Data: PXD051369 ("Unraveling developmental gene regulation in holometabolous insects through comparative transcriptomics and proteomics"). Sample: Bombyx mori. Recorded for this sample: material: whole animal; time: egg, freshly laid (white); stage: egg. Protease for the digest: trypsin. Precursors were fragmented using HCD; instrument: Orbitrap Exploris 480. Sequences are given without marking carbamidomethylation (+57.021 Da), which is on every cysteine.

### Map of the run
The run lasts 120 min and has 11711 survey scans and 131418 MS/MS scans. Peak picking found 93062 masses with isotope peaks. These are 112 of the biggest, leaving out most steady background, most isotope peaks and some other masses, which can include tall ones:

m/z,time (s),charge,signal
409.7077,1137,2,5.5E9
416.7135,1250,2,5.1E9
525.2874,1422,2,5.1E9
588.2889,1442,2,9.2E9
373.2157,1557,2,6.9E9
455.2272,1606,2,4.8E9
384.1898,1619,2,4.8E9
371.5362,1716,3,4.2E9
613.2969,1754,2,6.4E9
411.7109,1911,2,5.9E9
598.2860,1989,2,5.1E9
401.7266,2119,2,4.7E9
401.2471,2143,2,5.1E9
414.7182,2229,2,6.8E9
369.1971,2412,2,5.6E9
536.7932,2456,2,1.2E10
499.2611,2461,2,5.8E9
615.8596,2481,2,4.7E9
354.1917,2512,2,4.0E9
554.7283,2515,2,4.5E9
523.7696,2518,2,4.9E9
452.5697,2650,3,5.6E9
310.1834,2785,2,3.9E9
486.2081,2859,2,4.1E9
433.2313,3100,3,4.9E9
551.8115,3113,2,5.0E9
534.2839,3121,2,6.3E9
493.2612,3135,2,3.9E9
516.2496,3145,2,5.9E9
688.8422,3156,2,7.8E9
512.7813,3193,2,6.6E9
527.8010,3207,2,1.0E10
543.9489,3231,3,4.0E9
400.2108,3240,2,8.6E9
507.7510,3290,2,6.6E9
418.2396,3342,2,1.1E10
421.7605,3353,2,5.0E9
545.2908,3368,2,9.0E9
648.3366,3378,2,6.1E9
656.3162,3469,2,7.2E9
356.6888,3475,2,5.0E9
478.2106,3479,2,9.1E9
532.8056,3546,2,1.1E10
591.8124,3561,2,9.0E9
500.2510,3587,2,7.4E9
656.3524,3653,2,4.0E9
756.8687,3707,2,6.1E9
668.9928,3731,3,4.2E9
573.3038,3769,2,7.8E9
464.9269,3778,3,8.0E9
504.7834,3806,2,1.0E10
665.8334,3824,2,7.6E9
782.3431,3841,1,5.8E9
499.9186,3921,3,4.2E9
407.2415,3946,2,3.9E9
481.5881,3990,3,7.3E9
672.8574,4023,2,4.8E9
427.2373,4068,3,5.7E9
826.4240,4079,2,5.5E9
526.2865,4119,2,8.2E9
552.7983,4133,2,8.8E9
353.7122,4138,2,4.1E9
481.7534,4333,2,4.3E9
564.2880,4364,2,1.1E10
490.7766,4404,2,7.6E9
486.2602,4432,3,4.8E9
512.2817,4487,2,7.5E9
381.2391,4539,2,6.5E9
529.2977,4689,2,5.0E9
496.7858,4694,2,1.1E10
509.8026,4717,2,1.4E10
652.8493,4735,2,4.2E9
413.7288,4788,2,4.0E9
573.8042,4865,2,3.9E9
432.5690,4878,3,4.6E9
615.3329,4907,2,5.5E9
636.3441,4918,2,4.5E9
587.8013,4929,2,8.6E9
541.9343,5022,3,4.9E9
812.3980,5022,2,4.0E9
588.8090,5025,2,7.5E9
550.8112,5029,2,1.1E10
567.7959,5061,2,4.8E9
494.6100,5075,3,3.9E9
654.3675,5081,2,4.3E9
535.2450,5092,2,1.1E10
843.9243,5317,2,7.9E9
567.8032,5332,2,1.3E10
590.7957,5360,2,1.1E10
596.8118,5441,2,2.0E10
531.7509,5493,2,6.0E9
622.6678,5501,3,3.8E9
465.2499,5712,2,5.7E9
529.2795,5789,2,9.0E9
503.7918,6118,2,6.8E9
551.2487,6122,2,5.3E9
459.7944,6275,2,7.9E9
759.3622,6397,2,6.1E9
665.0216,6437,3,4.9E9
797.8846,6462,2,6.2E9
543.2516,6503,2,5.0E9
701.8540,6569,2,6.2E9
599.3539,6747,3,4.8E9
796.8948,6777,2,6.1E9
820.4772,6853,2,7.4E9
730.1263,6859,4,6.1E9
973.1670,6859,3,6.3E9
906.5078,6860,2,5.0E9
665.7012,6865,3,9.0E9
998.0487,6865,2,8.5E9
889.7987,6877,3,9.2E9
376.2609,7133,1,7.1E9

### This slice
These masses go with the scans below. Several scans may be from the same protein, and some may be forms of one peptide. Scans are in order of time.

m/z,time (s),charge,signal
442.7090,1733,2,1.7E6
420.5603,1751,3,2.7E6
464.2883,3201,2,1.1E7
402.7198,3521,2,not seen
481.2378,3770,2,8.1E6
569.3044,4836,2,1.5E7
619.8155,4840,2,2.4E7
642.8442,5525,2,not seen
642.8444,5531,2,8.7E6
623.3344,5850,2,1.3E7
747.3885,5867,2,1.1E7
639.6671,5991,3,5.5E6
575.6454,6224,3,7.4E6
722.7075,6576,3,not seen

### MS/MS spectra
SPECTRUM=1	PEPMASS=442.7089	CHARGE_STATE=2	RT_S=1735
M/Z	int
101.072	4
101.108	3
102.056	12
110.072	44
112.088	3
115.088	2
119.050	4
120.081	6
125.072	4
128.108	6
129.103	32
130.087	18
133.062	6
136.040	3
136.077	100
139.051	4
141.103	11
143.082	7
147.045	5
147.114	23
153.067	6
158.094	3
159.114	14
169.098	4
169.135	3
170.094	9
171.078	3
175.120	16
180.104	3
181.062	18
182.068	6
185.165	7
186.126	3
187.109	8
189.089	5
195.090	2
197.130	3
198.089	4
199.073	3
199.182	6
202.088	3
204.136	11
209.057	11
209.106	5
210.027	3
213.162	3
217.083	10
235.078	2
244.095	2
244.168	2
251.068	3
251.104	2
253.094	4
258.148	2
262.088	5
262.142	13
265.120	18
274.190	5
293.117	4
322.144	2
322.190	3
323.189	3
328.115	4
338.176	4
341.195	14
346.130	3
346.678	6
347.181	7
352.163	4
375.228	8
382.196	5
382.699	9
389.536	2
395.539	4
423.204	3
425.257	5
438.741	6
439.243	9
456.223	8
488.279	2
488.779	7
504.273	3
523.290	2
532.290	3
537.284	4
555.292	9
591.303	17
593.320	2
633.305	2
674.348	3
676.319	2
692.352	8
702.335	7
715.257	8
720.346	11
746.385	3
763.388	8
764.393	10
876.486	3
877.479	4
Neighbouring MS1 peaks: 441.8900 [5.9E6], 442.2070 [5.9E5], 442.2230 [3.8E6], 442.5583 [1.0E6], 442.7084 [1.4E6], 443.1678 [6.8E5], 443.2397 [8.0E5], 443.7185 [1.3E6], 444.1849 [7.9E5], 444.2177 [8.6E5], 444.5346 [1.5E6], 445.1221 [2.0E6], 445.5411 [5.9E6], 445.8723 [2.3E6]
Peak labels: 147.114: y1 +K | 262.142: y2 +D | 375.228: y3 +L | 504.273: y4 +E | 591.303: y5 +S | 720.346: y6 +E | 293.117: b2 +YE | 129.103: y1-H2O | 130.087: y1-NH3 | 702.335: y6-H2O | 352.163: y6-NH3^2 | 265.120: a2 | 328.115: int(ESE-H2O) | 346.130: int(ESE) | 101.108: immonium K | 102.056: immonium E | 136.077: immonium Y
Best candidate: YESELDK isolated at M+1, probability 99%
Source protein: Acyl-coenzyme A oxidase (A0A8R2R0K6)

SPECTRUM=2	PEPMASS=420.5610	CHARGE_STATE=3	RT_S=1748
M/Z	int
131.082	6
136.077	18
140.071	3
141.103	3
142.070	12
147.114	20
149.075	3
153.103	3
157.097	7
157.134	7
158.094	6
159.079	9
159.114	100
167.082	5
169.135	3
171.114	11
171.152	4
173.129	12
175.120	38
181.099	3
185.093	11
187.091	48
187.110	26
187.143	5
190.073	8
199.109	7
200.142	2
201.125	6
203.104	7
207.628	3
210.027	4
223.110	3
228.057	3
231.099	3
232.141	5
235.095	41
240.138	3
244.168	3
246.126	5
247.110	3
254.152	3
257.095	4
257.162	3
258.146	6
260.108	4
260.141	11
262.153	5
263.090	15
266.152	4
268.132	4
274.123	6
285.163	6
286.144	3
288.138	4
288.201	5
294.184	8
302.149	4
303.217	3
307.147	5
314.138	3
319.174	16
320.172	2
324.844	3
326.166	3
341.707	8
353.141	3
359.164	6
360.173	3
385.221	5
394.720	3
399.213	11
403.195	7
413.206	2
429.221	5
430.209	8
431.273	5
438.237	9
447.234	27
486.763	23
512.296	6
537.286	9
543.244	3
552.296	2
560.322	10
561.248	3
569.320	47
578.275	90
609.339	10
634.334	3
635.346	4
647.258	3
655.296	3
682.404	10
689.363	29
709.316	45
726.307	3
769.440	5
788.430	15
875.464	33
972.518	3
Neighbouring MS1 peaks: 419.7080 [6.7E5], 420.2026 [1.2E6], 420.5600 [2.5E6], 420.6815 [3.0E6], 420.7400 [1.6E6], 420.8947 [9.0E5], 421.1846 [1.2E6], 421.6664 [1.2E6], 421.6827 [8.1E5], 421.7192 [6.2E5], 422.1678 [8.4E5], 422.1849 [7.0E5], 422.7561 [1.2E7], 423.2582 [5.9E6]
Peak labels: 175.120: y1 +R | 303.217: y2 +K | 431.273: y3 +Q | 560.322: y4 +E | 689.363: y5 +E | 788.430: y6 +V | 394.720: y6^2 | 875.464: y7 +S | 438.237: y7^2 | 972.518: y8 +P | 486.763: y8^2 | 324.844: y8^3 | 537.286: y9^2 +T | 187.110: b2 +SV | 158.094: y1-NH3 | 207.628: y3-NH3^2 | 159.114: a2 | 268.132: int(TPS-H2O) | 286.144: int(TPS) | 413.206: int(PSVE)
Best candidate: SVTPSVEEQKR, probability 99%
Source protein: Acyl-coenzyme A oxidase (A0A8R2R0K6)
Another precursor seems to contribute: MMMQSGR (2+), giving 232.141: y2 | 263.090: b2 | 319.174: y3 | 447.234: y4 | 578.275: y5 | 709.316: y6

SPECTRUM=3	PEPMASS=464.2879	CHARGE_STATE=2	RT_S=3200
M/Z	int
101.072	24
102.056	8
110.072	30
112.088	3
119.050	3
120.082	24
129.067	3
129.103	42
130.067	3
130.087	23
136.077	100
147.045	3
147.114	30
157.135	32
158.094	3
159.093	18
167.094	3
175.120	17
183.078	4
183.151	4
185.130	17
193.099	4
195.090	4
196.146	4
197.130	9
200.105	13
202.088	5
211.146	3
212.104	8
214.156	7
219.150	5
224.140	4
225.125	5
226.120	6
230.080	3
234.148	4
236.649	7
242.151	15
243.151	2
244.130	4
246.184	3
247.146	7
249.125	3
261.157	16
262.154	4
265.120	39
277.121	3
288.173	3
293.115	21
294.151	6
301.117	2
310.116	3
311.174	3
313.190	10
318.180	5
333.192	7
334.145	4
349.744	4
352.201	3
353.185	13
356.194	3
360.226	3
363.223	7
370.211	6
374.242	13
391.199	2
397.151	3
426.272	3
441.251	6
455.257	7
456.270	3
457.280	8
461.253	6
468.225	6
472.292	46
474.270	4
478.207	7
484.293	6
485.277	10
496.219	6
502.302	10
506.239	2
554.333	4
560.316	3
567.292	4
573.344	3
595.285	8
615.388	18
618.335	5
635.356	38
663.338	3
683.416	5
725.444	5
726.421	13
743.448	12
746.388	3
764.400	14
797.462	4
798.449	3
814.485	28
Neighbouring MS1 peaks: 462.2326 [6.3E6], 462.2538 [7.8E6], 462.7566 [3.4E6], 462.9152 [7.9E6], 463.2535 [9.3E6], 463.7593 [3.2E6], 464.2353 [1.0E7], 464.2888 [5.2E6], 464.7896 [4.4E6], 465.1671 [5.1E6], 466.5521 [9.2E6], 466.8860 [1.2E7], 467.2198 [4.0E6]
Peak labels: 147.114: y1 +K | 261.157: y2 +N | 374.242: y3 +L | 502.302: y4 +Q | 615.388: y5 +L | 743.448: y6 +Q | 814.485: y7 +A | 185.130: b2 +IA | 313.190: b3 +Q | 426.272: b4 +L | 554.333: b5 +Q | 129.103: y1-H2O | 130.087: y1-NH3 | 244.130: y2-NH3 | 484.293: y4-H2O | 485.277: y4-NH3 | 726.421: y6-NH3 | 797.462: y7-NH3 | 157.135: a2 | 356.194: int(QLN) | 370.211: int(QLQ) | 441.251: int(AQLQ) | 101.072: immonium Q
Best candidate: IAQLQLNK, probability 99%
Source protein: Acyl-coenzyme A oxidase (A0A8R2R0K6)

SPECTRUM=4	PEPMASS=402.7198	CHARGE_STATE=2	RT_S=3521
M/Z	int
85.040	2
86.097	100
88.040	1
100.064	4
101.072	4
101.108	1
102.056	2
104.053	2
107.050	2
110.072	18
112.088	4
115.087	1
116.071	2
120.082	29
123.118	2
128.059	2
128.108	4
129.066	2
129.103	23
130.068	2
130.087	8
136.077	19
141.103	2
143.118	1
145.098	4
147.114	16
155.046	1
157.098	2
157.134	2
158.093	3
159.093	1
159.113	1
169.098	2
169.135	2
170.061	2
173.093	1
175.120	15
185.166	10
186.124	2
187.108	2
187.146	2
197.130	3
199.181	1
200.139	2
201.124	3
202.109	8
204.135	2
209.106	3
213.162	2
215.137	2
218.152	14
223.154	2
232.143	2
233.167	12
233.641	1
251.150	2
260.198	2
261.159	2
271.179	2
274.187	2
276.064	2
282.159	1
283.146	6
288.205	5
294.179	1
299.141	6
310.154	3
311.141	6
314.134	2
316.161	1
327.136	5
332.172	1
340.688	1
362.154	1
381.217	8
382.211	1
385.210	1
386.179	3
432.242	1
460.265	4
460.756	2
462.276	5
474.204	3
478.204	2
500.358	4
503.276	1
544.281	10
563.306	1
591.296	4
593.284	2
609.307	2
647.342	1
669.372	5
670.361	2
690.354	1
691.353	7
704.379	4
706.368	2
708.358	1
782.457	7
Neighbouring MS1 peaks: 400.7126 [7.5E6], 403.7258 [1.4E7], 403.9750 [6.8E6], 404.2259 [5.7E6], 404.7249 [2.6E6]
Peak labels: 147.114: y1 +K | 218.152: y2 +A | 503.276: y5 +GDI | 691.353: y7 +GM | 474.204: b5 | 129.103: y1-H2O | 130.087: y1-NH3 | 200.139: y2-H2O | 201.124: y2-NH3 | 143.118: a2 | 86.097: immonium L/I | 88.040: immonium D | 101.108: immonium K | 104.053: immonium M
Best candidate: LGMGDIAK, probability 98%
Source protein: Uncharacterized protein (A0A8R2M7E2)

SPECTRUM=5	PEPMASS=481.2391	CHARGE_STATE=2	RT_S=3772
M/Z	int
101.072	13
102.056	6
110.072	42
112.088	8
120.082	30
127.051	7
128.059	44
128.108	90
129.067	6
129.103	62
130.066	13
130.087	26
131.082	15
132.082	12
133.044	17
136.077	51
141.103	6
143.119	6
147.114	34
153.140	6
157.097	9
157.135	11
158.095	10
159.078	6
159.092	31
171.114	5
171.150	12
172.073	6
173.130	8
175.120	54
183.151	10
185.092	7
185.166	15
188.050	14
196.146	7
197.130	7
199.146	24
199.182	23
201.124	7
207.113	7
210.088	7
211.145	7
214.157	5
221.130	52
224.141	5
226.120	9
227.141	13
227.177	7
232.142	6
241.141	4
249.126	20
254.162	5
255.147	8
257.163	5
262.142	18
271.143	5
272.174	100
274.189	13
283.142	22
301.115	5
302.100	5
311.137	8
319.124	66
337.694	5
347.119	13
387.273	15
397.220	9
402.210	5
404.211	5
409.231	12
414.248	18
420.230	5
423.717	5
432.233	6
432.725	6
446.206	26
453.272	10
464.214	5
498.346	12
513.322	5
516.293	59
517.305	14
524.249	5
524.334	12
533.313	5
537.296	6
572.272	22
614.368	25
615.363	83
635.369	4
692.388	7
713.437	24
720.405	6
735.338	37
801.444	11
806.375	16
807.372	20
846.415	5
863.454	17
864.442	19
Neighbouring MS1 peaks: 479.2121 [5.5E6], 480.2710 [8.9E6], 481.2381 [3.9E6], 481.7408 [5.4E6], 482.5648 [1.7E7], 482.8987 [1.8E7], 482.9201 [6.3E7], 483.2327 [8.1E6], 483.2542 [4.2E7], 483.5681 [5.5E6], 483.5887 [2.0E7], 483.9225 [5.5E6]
Peak labels: 175.120: y1 +R | 232.142: y2 +G | 516.293: y5 +GNL | 615.363: y6 +V | 801.444: y7 +W | 347.119: b2 +CW | 158.095: y1-NH3 | 133.044: a1 | 319.124: a2 | 271.143: int(VGN) | 112.088: immonium R-NH3 | 159.092: immonium W
Best candidate: CWVGNLGR, probability 98%
Source protein: Acyl-coenzyme A oxidase (A0A8R2R0K6)

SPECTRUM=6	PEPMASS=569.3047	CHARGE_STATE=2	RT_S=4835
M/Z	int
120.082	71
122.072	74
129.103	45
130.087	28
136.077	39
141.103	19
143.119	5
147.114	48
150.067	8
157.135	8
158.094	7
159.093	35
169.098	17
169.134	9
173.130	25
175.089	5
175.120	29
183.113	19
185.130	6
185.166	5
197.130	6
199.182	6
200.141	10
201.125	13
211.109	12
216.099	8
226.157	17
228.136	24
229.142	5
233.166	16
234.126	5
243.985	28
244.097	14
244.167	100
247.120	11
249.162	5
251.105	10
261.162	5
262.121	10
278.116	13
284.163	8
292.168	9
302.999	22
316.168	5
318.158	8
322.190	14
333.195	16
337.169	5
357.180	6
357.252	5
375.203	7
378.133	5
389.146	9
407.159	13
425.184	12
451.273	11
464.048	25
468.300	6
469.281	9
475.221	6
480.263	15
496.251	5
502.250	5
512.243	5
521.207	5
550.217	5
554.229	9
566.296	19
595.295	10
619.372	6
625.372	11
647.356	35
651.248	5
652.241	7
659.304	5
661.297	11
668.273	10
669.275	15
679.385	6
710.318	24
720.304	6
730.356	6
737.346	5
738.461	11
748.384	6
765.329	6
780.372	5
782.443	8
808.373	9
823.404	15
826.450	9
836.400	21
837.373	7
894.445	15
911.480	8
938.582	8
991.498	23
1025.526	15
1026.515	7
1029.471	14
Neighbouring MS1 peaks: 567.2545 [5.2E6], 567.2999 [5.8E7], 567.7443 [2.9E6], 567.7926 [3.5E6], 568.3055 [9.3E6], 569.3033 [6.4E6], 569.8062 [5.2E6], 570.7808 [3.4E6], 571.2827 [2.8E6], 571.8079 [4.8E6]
Peak labels: 147.114: y1 +K | 244.167: y2 +P | 357.252: y3 +I | 228.136: b2 +IN | 357.180: b3 +E | 894.445: b7 | 991.498: b8 +P | 129.103: y1-H2O | 130.087: y1-NH3 | 226.157: y2-H2O | 211.109: b2-NH3 | 200.141: a2 | 375.203: int(NFI) | 389.146: int(NEY-H2O) | 407.159: int(NEY) | 425.184: int(YNF) | 521.207: int(NEYN) | 554.229: int(EYNF) | 120.082: immonium F | 136.077: immonium Y
Best candidate: INEYNFIPK, probability 95%
Source protein: Acyl-coenzyme A oxidase (A0A8R2R0K6)

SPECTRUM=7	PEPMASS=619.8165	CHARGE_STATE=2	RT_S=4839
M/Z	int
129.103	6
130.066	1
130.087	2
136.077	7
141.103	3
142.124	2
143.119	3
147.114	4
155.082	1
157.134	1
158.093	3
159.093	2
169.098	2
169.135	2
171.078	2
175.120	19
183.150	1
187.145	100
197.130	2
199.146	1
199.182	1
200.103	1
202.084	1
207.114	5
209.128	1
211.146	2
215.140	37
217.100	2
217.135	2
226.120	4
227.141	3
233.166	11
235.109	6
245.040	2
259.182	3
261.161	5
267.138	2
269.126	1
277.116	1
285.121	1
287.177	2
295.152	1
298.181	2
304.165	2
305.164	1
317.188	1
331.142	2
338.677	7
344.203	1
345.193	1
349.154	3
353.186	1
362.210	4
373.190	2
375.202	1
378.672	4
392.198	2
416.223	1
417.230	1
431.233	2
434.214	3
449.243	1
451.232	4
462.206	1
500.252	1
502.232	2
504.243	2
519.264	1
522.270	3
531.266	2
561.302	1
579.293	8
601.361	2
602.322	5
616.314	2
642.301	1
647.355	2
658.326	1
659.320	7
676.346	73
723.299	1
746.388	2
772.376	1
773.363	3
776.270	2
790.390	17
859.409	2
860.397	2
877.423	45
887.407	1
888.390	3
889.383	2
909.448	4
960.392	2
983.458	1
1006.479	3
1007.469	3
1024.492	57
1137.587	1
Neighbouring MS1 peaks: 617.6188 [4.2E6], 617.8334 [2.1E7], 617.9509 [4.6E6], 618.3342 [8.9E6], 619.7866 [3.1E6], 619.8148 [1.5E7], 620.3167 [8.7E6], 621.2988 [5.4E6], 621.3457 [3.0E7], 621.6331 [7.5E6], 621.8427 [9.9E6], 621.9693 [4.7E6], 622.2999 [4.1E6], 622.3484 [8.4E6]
Peak labels: 175.120: y1 +R | 304.165: y2 +E | 451.232: y3 +F | 522.270: y4 +A | 579.293: y5 +G | 676.346: y6 +P | 338.677: y6^2 | 790.390: y7 +N | 877.423: y8 +S | 1024.492: y9 +F | 1137.587: y10 +L | 215.140: b2 +TL | 362.210: b3 +F | 449.243: b4 +S | 158.093: y1-NH3 | 659.320: y6-NH3 | 772.376: y7-H2O | 773.363: y7-NH3 | 859.409: y8-H2O | 860.397: y8-NH3 | 1006.479: y9-H2O | 1007.469: y9-NH3 | 197.130: b2-H2O | 344.203: b3-H2O | 431.233: b4-H2O | 187.145: a2 | 155.082: int(PG) | 202.084: int(SN) | 207.114: int(FS-CO) | 217.100: int(FS-H2O) | 226.120: int(PGA) | 233.166: int(LF-CO) | 235.109: int(FS) | 261.161: int(LF) | 269.126: int(NPG) | 331.142: int(FSN-H2O) | 349.154: int(FSN) | 373.190: int(PGAF) | 502.232: int(PGAFE)
Best candidate: TLFSNPGAFER, probability 99%
Source protein: Acyl-coenzyme A oxidase (A0A8R2R0K6)

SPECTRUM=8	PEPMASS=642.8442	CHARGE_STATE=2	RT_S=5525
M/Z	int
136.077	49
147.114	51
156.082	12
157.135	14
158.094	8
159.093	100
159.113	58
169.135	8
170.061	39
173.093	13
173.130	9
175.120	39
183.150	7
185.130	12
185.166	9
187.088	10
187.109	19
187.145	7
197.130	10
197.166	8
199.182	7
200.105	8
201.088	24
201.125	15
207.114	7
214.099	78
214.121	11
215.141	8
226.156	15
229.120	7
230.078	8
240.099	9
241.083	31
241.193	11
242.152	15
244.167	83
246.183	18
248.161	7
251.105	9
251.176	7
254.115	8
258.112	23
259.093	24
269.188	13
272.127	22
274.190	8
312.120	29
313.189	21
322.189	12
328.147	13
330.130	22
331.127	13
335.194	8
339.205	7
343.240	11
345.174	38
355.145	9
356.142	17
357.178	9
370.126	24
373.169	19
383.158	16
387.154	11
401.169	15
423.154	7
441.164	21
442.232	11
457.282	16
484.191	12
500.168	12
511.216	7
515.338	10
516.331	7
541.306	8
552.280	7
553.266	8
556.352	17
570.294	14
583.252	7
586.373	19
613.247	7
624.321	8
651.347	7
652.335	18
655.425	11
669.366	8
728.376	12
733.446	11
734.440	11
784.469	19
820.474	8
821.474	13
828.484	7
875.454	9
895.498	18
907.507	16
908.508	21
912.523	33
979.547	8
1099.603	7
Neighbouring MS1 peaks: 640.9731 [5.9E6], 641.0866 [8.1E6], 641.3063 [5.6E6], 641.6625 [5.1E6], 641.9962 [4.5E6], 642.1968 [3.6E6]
Peak labels: 147.114: y1 +K | 244.167: y2 +P | 343.240: y3 +V | 457.282: y4 +N | 556.352: y5 +V | 655.425: y6 +V | 784.469: y7 +E | 912.523: y8 +Q | 373.169: b2 +WW | 226.156: y2-H2O | 895.498: y8-NH3 | 484.191: b3-NH3 | 613.247: b4-NH3 | 345.174: a2 | 313.189: int(VVN) | 357.178: int(QEV) | 442.232: int(EVVN) | 159.093: immonium W
Best candidate: WWQEVVNVPK, probability 99%
Source protein: Acyl-coenzyme A oxidase (A0A8R2R0K6)

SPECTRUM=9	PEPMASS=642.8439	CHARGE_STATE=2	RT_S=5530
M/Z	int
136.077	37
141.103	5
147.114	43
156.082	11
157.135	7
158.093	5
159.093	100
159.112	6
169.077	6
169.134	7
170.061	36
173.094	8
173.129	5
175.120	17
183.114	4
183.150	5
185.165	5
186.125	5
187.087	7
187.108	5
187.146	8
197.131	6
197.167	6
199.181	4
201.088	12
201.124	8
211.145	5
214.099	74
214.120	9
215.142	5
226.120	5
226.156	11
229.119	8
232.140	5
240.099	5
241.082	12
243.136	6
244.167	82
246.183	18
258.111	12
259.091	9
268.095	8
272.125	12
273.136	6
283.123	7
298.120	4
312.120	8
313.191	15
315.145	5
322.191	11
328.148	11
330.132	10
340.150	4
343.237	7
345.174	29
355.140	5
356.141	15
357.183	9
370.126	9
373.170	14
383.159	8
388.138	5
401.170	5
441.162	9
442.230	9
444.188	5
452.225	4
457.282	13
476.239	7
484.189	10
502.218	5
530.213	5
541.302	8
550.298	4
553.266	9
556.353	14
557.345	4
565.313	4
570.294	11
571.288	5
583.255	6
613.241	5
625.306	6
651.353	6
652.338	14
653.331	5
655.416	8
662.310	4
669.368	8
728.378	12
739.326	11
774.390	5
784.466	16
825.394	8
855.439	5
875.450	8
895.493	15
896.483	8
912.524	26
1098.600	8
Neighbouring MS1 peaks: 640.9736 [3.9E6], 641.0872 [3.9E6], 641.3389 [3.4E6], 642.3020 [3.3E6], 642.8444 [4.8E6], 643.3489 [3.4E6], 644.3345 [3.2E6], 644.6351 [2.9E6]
Same precursor as scan 8 and at about the same time. The peaks in common include scan 8's y1, y2, y3, y4, y5, y6, y7 and y8.
Peak labels: 147.114: y1 +K | 244.167: y2 +P | 343.237: y3 +V | 457.282: y4 +N | 556.353: y5 +V | 655.416: y6 +V | 784.466: y7 +E | 912.524: y8 +Q | 1098.600: y9 +W | 373.170: b2 +WW | 226.156: y2-H2O | 895.493: y8-NH3 | 541.302: y9-NH3^2 | 613.241: b4-NH3 | 345.174: a2 | 313.191: int(VVN) | 357.183: int(QEV) | 442.230: int(EVVN) | 159.093: immonium W
Best candidate: WWQEVVNVPK, probability 99%
Source protein: Acyl-coenzyme A oxidase (A0A8R2R0K6)

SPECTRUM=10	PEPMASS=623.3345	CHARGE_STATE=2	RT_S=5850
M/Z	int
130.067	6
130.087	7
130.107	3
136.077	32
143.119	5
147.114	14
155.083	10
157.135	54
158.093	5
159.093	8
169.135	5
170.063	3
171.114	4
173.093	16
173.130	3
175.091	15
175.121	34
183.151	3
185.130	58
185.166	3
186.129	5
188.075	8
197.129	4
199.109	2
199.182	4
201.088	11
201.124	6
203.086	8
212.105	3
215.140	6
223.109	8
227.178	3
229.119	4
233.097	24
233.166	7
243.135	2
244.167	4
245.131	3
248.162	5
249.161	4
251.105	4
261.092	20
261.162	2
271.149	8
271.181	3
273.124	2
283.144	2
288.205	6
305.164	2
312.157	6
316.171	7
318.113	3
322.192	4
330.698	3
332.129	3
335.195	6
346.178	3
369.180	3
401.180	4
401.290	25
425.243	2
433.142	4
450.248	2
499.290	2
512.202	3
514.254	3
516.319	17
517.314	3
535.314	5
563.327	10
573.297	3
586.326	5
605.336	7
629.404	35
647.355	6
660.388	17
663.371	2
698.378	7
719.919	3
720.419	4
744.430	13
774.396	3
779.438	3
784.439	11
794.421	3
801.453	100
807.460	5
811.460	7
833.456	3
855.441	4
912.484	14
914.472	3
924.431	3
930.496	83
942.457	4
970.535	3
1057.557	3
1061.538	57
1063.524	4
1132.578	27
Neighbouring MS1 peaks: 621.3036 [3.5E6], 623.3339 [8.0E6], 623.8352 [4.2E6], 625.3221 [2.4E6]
Peak labels: 175.121: y1 +R | 288.205: y2 +L | 401.290: y3 +L | 516.319: y4 +D | 629.404: y5 +I | 744.430: y6 +D | 801.453: y7 +G | 930.496: y8 +E | 1061.538: y9 +M | 1132.578: y10 +A | 185.130: b2 +LA | 316.171: b3 +M | 158.093: y1-NH3 | 271.181: y2-NH3 | 499.290: y4-NH3 | 912.484: y8-H2O | 157.135: a2 | 175.091: int(AM-CO) | 199.182: int(LL-CO) | 201.124: int(DI-CO) | 203.086: int(AM) | 227.178: int(LL) | 229.119: int(DI) | 233.097: int(ME-CO) | 261.092: int(ME) | 318.113: int(MEG) | 332.129: int(AME) | 433.142: int(MEGD)
Best candidate: LAMEGDIDLLR, probability 99%
Source protein: Acyl-coenzyme A oxidase (A0A8R2R0K6)

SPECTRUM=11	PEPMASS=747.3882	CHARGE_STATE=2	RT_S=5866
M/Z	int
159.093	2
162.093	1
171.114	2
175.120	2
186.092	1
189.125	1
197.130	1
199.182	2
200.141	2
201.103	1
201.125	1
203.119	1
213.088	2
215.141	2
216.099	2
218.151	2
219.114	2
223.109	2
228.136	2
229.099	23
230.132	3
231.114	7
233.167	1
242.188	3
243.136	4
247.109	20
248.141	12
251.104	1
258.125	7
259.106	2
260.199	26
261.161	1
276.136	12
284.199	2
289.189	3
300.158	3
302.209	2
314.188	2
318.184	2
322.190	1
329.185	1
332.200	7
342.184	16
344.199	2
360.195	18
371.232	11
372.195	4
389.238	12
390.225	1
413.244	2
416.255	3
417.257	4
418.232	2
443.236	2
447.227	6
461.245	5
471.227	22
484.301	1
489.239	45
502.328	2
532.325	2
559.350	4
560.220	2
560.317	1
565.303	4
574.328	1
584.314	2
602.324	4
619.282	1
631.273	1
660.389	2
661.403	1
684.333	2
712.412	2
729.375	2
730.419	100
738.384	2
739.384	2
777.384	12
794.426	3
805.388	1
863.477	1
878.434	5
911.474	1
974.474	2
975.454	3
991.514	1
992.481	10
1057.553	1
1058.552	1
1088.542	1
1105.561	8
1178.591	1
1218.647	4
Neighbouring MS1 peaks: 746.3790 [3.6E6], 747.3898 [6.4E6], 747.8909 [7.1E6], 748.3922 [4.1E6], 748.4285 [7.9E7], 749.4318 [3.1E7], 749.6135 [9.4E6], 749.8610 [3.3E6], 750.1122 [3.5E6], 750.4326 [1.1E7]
Peak labels: 218.151: y2 +AK | 289.189: y3 +A | 418.232: y4 +E | 565.303: y5 +F | 777.384: y7 +PD | 878.434: y8 +T | 992.481: y9 +N | 1105.561: y10 +I | 1218.647: y11 +I | 276.136: b2 +QF | 200.141: y2-H2O | 201.125: y2-NH3 | 974.474: y9-H2O | 975.454: y9-NH3 | 1088.542: y10-NH3 | 258.125: b2-H2O | 372.195: b3-NH3 | 911.474: b8-H2O | 248.141: a2 | 738.384: precursor-H2O^2
Best candidate: QFIINTPDFEAAK, probability 99%
Source protein: Acyl-coenzyme A oxidase (A0A8R2R0K6)

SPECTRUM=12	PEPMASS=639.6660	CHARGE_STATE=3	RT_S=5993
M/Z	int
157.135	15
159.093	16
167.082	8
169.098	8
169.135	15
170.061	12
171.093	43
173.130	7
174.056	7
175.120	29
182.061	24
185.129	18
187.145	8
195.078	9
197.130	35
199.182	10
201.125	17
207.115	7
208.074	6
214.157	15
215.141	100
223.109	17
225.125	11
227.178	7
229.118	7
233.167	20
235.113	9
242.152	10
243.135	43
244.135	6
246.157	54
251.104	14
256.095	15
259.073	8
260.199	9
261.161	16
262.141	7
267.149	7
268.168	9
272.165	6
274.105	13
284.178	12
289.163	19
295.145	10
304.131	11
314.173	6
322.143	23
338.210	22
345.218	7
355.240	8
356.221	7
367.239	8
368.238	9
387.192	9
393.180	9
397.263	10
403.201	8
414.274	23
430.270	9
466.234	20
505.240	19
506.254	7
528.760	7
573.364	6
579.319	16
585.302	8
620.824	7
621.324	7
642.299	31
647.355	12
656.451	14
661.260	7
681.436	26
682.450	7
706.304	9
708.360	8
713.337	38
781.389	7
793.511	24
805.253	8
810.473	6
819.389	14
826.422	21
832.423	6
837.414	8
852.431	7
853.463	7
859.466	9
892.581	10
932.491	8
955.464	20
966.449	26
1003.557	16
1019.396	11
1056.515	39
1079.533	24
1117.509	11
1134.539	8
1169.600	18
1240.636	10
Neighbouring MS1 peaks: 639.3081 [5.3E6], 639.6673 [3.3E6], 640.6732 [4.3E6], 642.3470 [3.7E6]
Peak labels: 175.120: y1 +R | 246.157: y2 +A | 505.240: y5 +GSD | 642.299: y6 +H | 713.337: y7 +A | 826.422: y8 +I | 955.464: y9 +E | 1056.515: y10 +T | 528.760: y10^2 | 1169.600: y11 +L | 585.302: y11^2 | 1240.636: y12 +A | 620.824: y12^2 | 781.389: y15^2 +ASY | 243.135: b2 +EI | 356.221: b3 +L | 225.125: b2-H2O | 338.210: b3-H2O | 215.141: a2 | 256.095: int(SDA-H2O) | 274.105: int(SDA) | 304.131: int(ASY-H2O) | 314.173: int(EIA) | 322.143: int(ASY) | 393.180: int(ASYA) | 621.324: y12^2 13C
Best candidate: EILASYALTEIAHGSDAR, probability 99%
Source protein: Acyl-coenzyme A oxidase (A0A8R2R0K6)

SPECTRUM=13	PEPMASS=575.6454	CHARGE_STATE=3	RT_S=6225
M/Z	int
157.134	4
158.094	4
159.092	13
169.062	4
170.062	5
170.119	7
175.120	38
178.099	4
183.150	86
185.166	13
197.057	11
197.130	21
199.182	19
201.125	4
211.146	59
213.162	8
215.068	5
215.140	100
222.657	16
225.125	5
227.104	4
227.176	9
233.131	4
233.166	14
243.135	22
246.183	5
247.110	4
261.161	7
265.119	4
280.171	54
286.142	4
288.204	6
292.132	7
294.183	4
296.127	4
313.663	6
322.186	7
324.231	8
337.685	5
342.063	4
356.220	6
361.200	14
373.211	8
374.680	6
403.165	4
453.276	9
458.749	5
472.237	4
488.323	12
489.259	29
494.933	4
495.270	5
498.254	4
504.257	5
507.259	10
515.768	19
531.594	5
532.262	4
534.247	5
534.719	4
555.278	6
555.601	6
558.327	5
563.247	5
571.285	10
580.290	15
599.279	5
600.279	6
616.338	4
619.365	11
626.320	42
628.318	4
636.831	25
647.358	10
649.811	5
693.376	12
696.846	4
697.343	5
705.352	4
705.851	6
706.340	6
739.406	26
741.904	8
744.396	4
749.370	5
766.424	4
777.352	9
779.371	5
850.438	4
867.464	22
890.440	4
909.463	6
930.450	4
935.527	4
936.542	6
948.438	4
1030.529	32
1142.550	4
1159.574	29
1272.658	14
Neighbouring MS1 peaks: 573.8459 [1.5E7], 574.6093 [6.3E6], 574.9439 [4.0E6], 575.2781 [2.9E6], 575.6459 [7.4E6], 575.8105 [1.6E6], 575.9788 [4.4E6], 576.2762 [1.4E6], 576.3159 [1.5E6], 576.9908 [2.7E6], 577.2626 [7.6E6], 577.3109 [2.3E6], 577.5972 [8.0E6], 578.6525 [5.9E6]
Peak labels: 175.120: y1 +R | 361.200: y2 +W | 489.259: y3 +Q | 626.320: y4 +H | 313.663: y4^2 | 739.406: y5 +L | 867.464: y6 +Q | 1030.529: y7 +Y | 515.768: y7^2 | 1159.574: y8 +E | 580.290: y8^2 | 1272.658: y9 +I | 636.831: y9^2 | 693.376: y10^2 +L | 741.904: y11^2 +P | 494.933: y11^3 | 243.135: b2 +EI | 453.276: b4 +PL | 158.094: y1-NH3 | 472.237: y3-NH3 | 850.438: y6-NH3 | 507.259: y7-NH3^2 | 1142.550: y8-NH3 | 571.285: y8-H2O^2 | 628.318: y9-NH3^2 | 225.125: b2-H2O | 215.140: a2 | 183.150: int(IP-CO) | 199.182: int(LI-CO) | 211.146: int(IP) | 227.176: int(LI) | 292.132: int(YQ) | 324.231: int(IPL) | 356.220: int(LIE) | 616.338: int(PLIEY) | 744.396: int(PLIEYQ) | 159.092: immonium W | 495.270: y11^3 13C
Best candidate: EIPLIEYQLHQWR, probability 99%
Source protein: Acyl-coenzyme A oxidase (A0A8R2R0K6)

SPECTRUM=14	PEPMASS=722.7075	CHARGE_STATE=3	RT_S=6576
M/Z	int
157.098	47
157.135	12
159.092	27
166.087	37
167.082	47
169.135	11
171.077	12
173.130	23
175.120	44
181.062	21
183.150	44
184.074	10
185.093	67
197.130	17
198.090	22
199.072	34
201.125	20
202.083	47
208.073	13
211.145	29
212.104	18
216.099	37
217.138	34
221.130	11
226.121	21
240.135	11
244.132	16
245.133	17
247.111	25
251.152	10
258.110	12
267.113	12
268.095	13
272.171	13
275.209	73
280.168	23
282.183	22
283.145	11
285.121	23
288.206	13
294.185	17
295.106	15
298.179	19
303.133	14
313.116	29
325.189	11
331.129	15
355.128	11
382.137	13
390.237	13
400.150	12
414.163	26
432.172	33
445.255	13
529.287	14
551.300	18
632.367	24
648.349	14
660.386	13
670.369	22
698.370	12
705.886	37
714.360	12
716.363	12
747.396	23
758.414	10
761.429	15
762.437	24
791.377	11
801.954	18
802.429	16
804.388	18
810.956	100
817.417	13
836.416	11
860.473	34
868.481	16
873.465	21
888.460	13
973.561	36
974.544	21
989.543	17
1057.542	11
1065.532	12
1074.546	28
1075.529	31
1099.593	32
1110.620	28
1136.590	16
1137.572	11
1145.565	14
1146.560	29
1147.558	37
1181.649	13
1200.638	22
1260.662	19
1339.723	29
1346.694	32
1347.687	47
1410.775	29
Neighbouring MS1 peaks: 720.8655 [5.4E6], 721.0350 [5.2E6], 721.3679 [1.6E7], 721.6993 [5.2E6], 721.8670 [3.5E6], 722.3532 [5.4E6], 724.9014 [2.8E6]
Peak labels: 275.209: y2 +KK | 390.237: y3 +D | 632.367: y5 +EL | 747.396: y6 +D | 860.473: y7 +L | 973.561: y8 +L | 1110.620: y9 +H | 1181.649: y10 +A | 1339.723: y12 +GT | 670.369: y12^2 | 1410.775: y13 +A | 705.886: y13^2 | 762.437: y14^2 +L | 810.956: y15^2 +P | 331.129: b3 +[+42.0106]-SSN | 432.172: b4 +T | 801.954: y15-H2O^2 | 802.429: y15-NH3^2 | 199.072: b2-H2O | 313.116: b3-H2O | 414.163: b4-H2O | 303.133: a3 | 282.183: int(PLA) | 325.189: int(NPL)
Best candidate: [+42.0106]-SSNTNPLAGTAHLLDELDKK, probability 99%
Source protein: U6 snRNA-associated Sm-like protein LSm1 (LSM1, Q1HQ51)

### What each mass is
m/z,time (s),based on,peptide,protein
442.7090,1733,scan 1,YESELDK isolated at M+1,Acyl-coenzyme A oxidase (A0A8R2R0K6)
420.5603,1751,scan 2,SVTPSVEEQKR,Acyl-coenzyme A oxidase (A0A8R2R0K6)
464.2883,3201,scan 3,IAQLQLNK,Acyl-coenzyme A oxidase (A0A8R2R0K6)
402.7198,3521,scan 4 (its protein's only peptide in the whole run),LGMGDIAK,Uncharacterized protein (A0A8R2M7E2) (rests on one peptide)
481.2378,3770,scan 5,CWVGNLGR,Acyl-coenzyme A oxidase (A0A8R2R0K6)
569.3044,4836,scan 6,INEYNFIPK,Acyl-coenzyme A oxidase (A0A8R2R0K6)
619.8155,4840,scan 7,TLFSNPGAFER,Acyl-coenzyme A oxidase (A0A8R2R0K6)
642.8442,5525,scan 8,WWQEVVNVPK,Acyl-coenzyme A oxidase (A0A8R2R0K6)
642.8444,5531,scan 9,WWQEVVNVPK,Acyl-coenzyme A oxidase (A0A8R2R0K6)
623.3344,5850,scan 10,LAMEGDIDLLR,Acyl-coenzyme A oxidase (A0A8R2R0K6)
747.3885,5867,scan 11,QFIINTPDFEAAK,Acyl-coenzyme A oxidase (A0A8R2R0K6)
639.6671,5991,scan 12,EILASYALTEIAHGSDAR,Acyl-coenzyme A oxidase (A0A8R2R0K6)
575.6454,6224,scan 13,EIPLIEYQLHQWR,Acyl-coenzyme A oxidase (A0A8R2R0K6)
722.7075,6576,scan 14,[+42.0106]-SSNTNPLAGTAHLLDELDKK,LSM1

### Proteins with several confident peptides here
- Scans 1, 2, 3, 5, 6, 7, 8, 9, 10, 11, 12 and 13: 11 peptides of Acyl-coenzyme A oxidase (A0A8R2R0K6). These scans cover residues 31-41, 60-87, 150-167, 181-201, 341-353, 528-534, 662-672 and 675-684 of its 687 residues.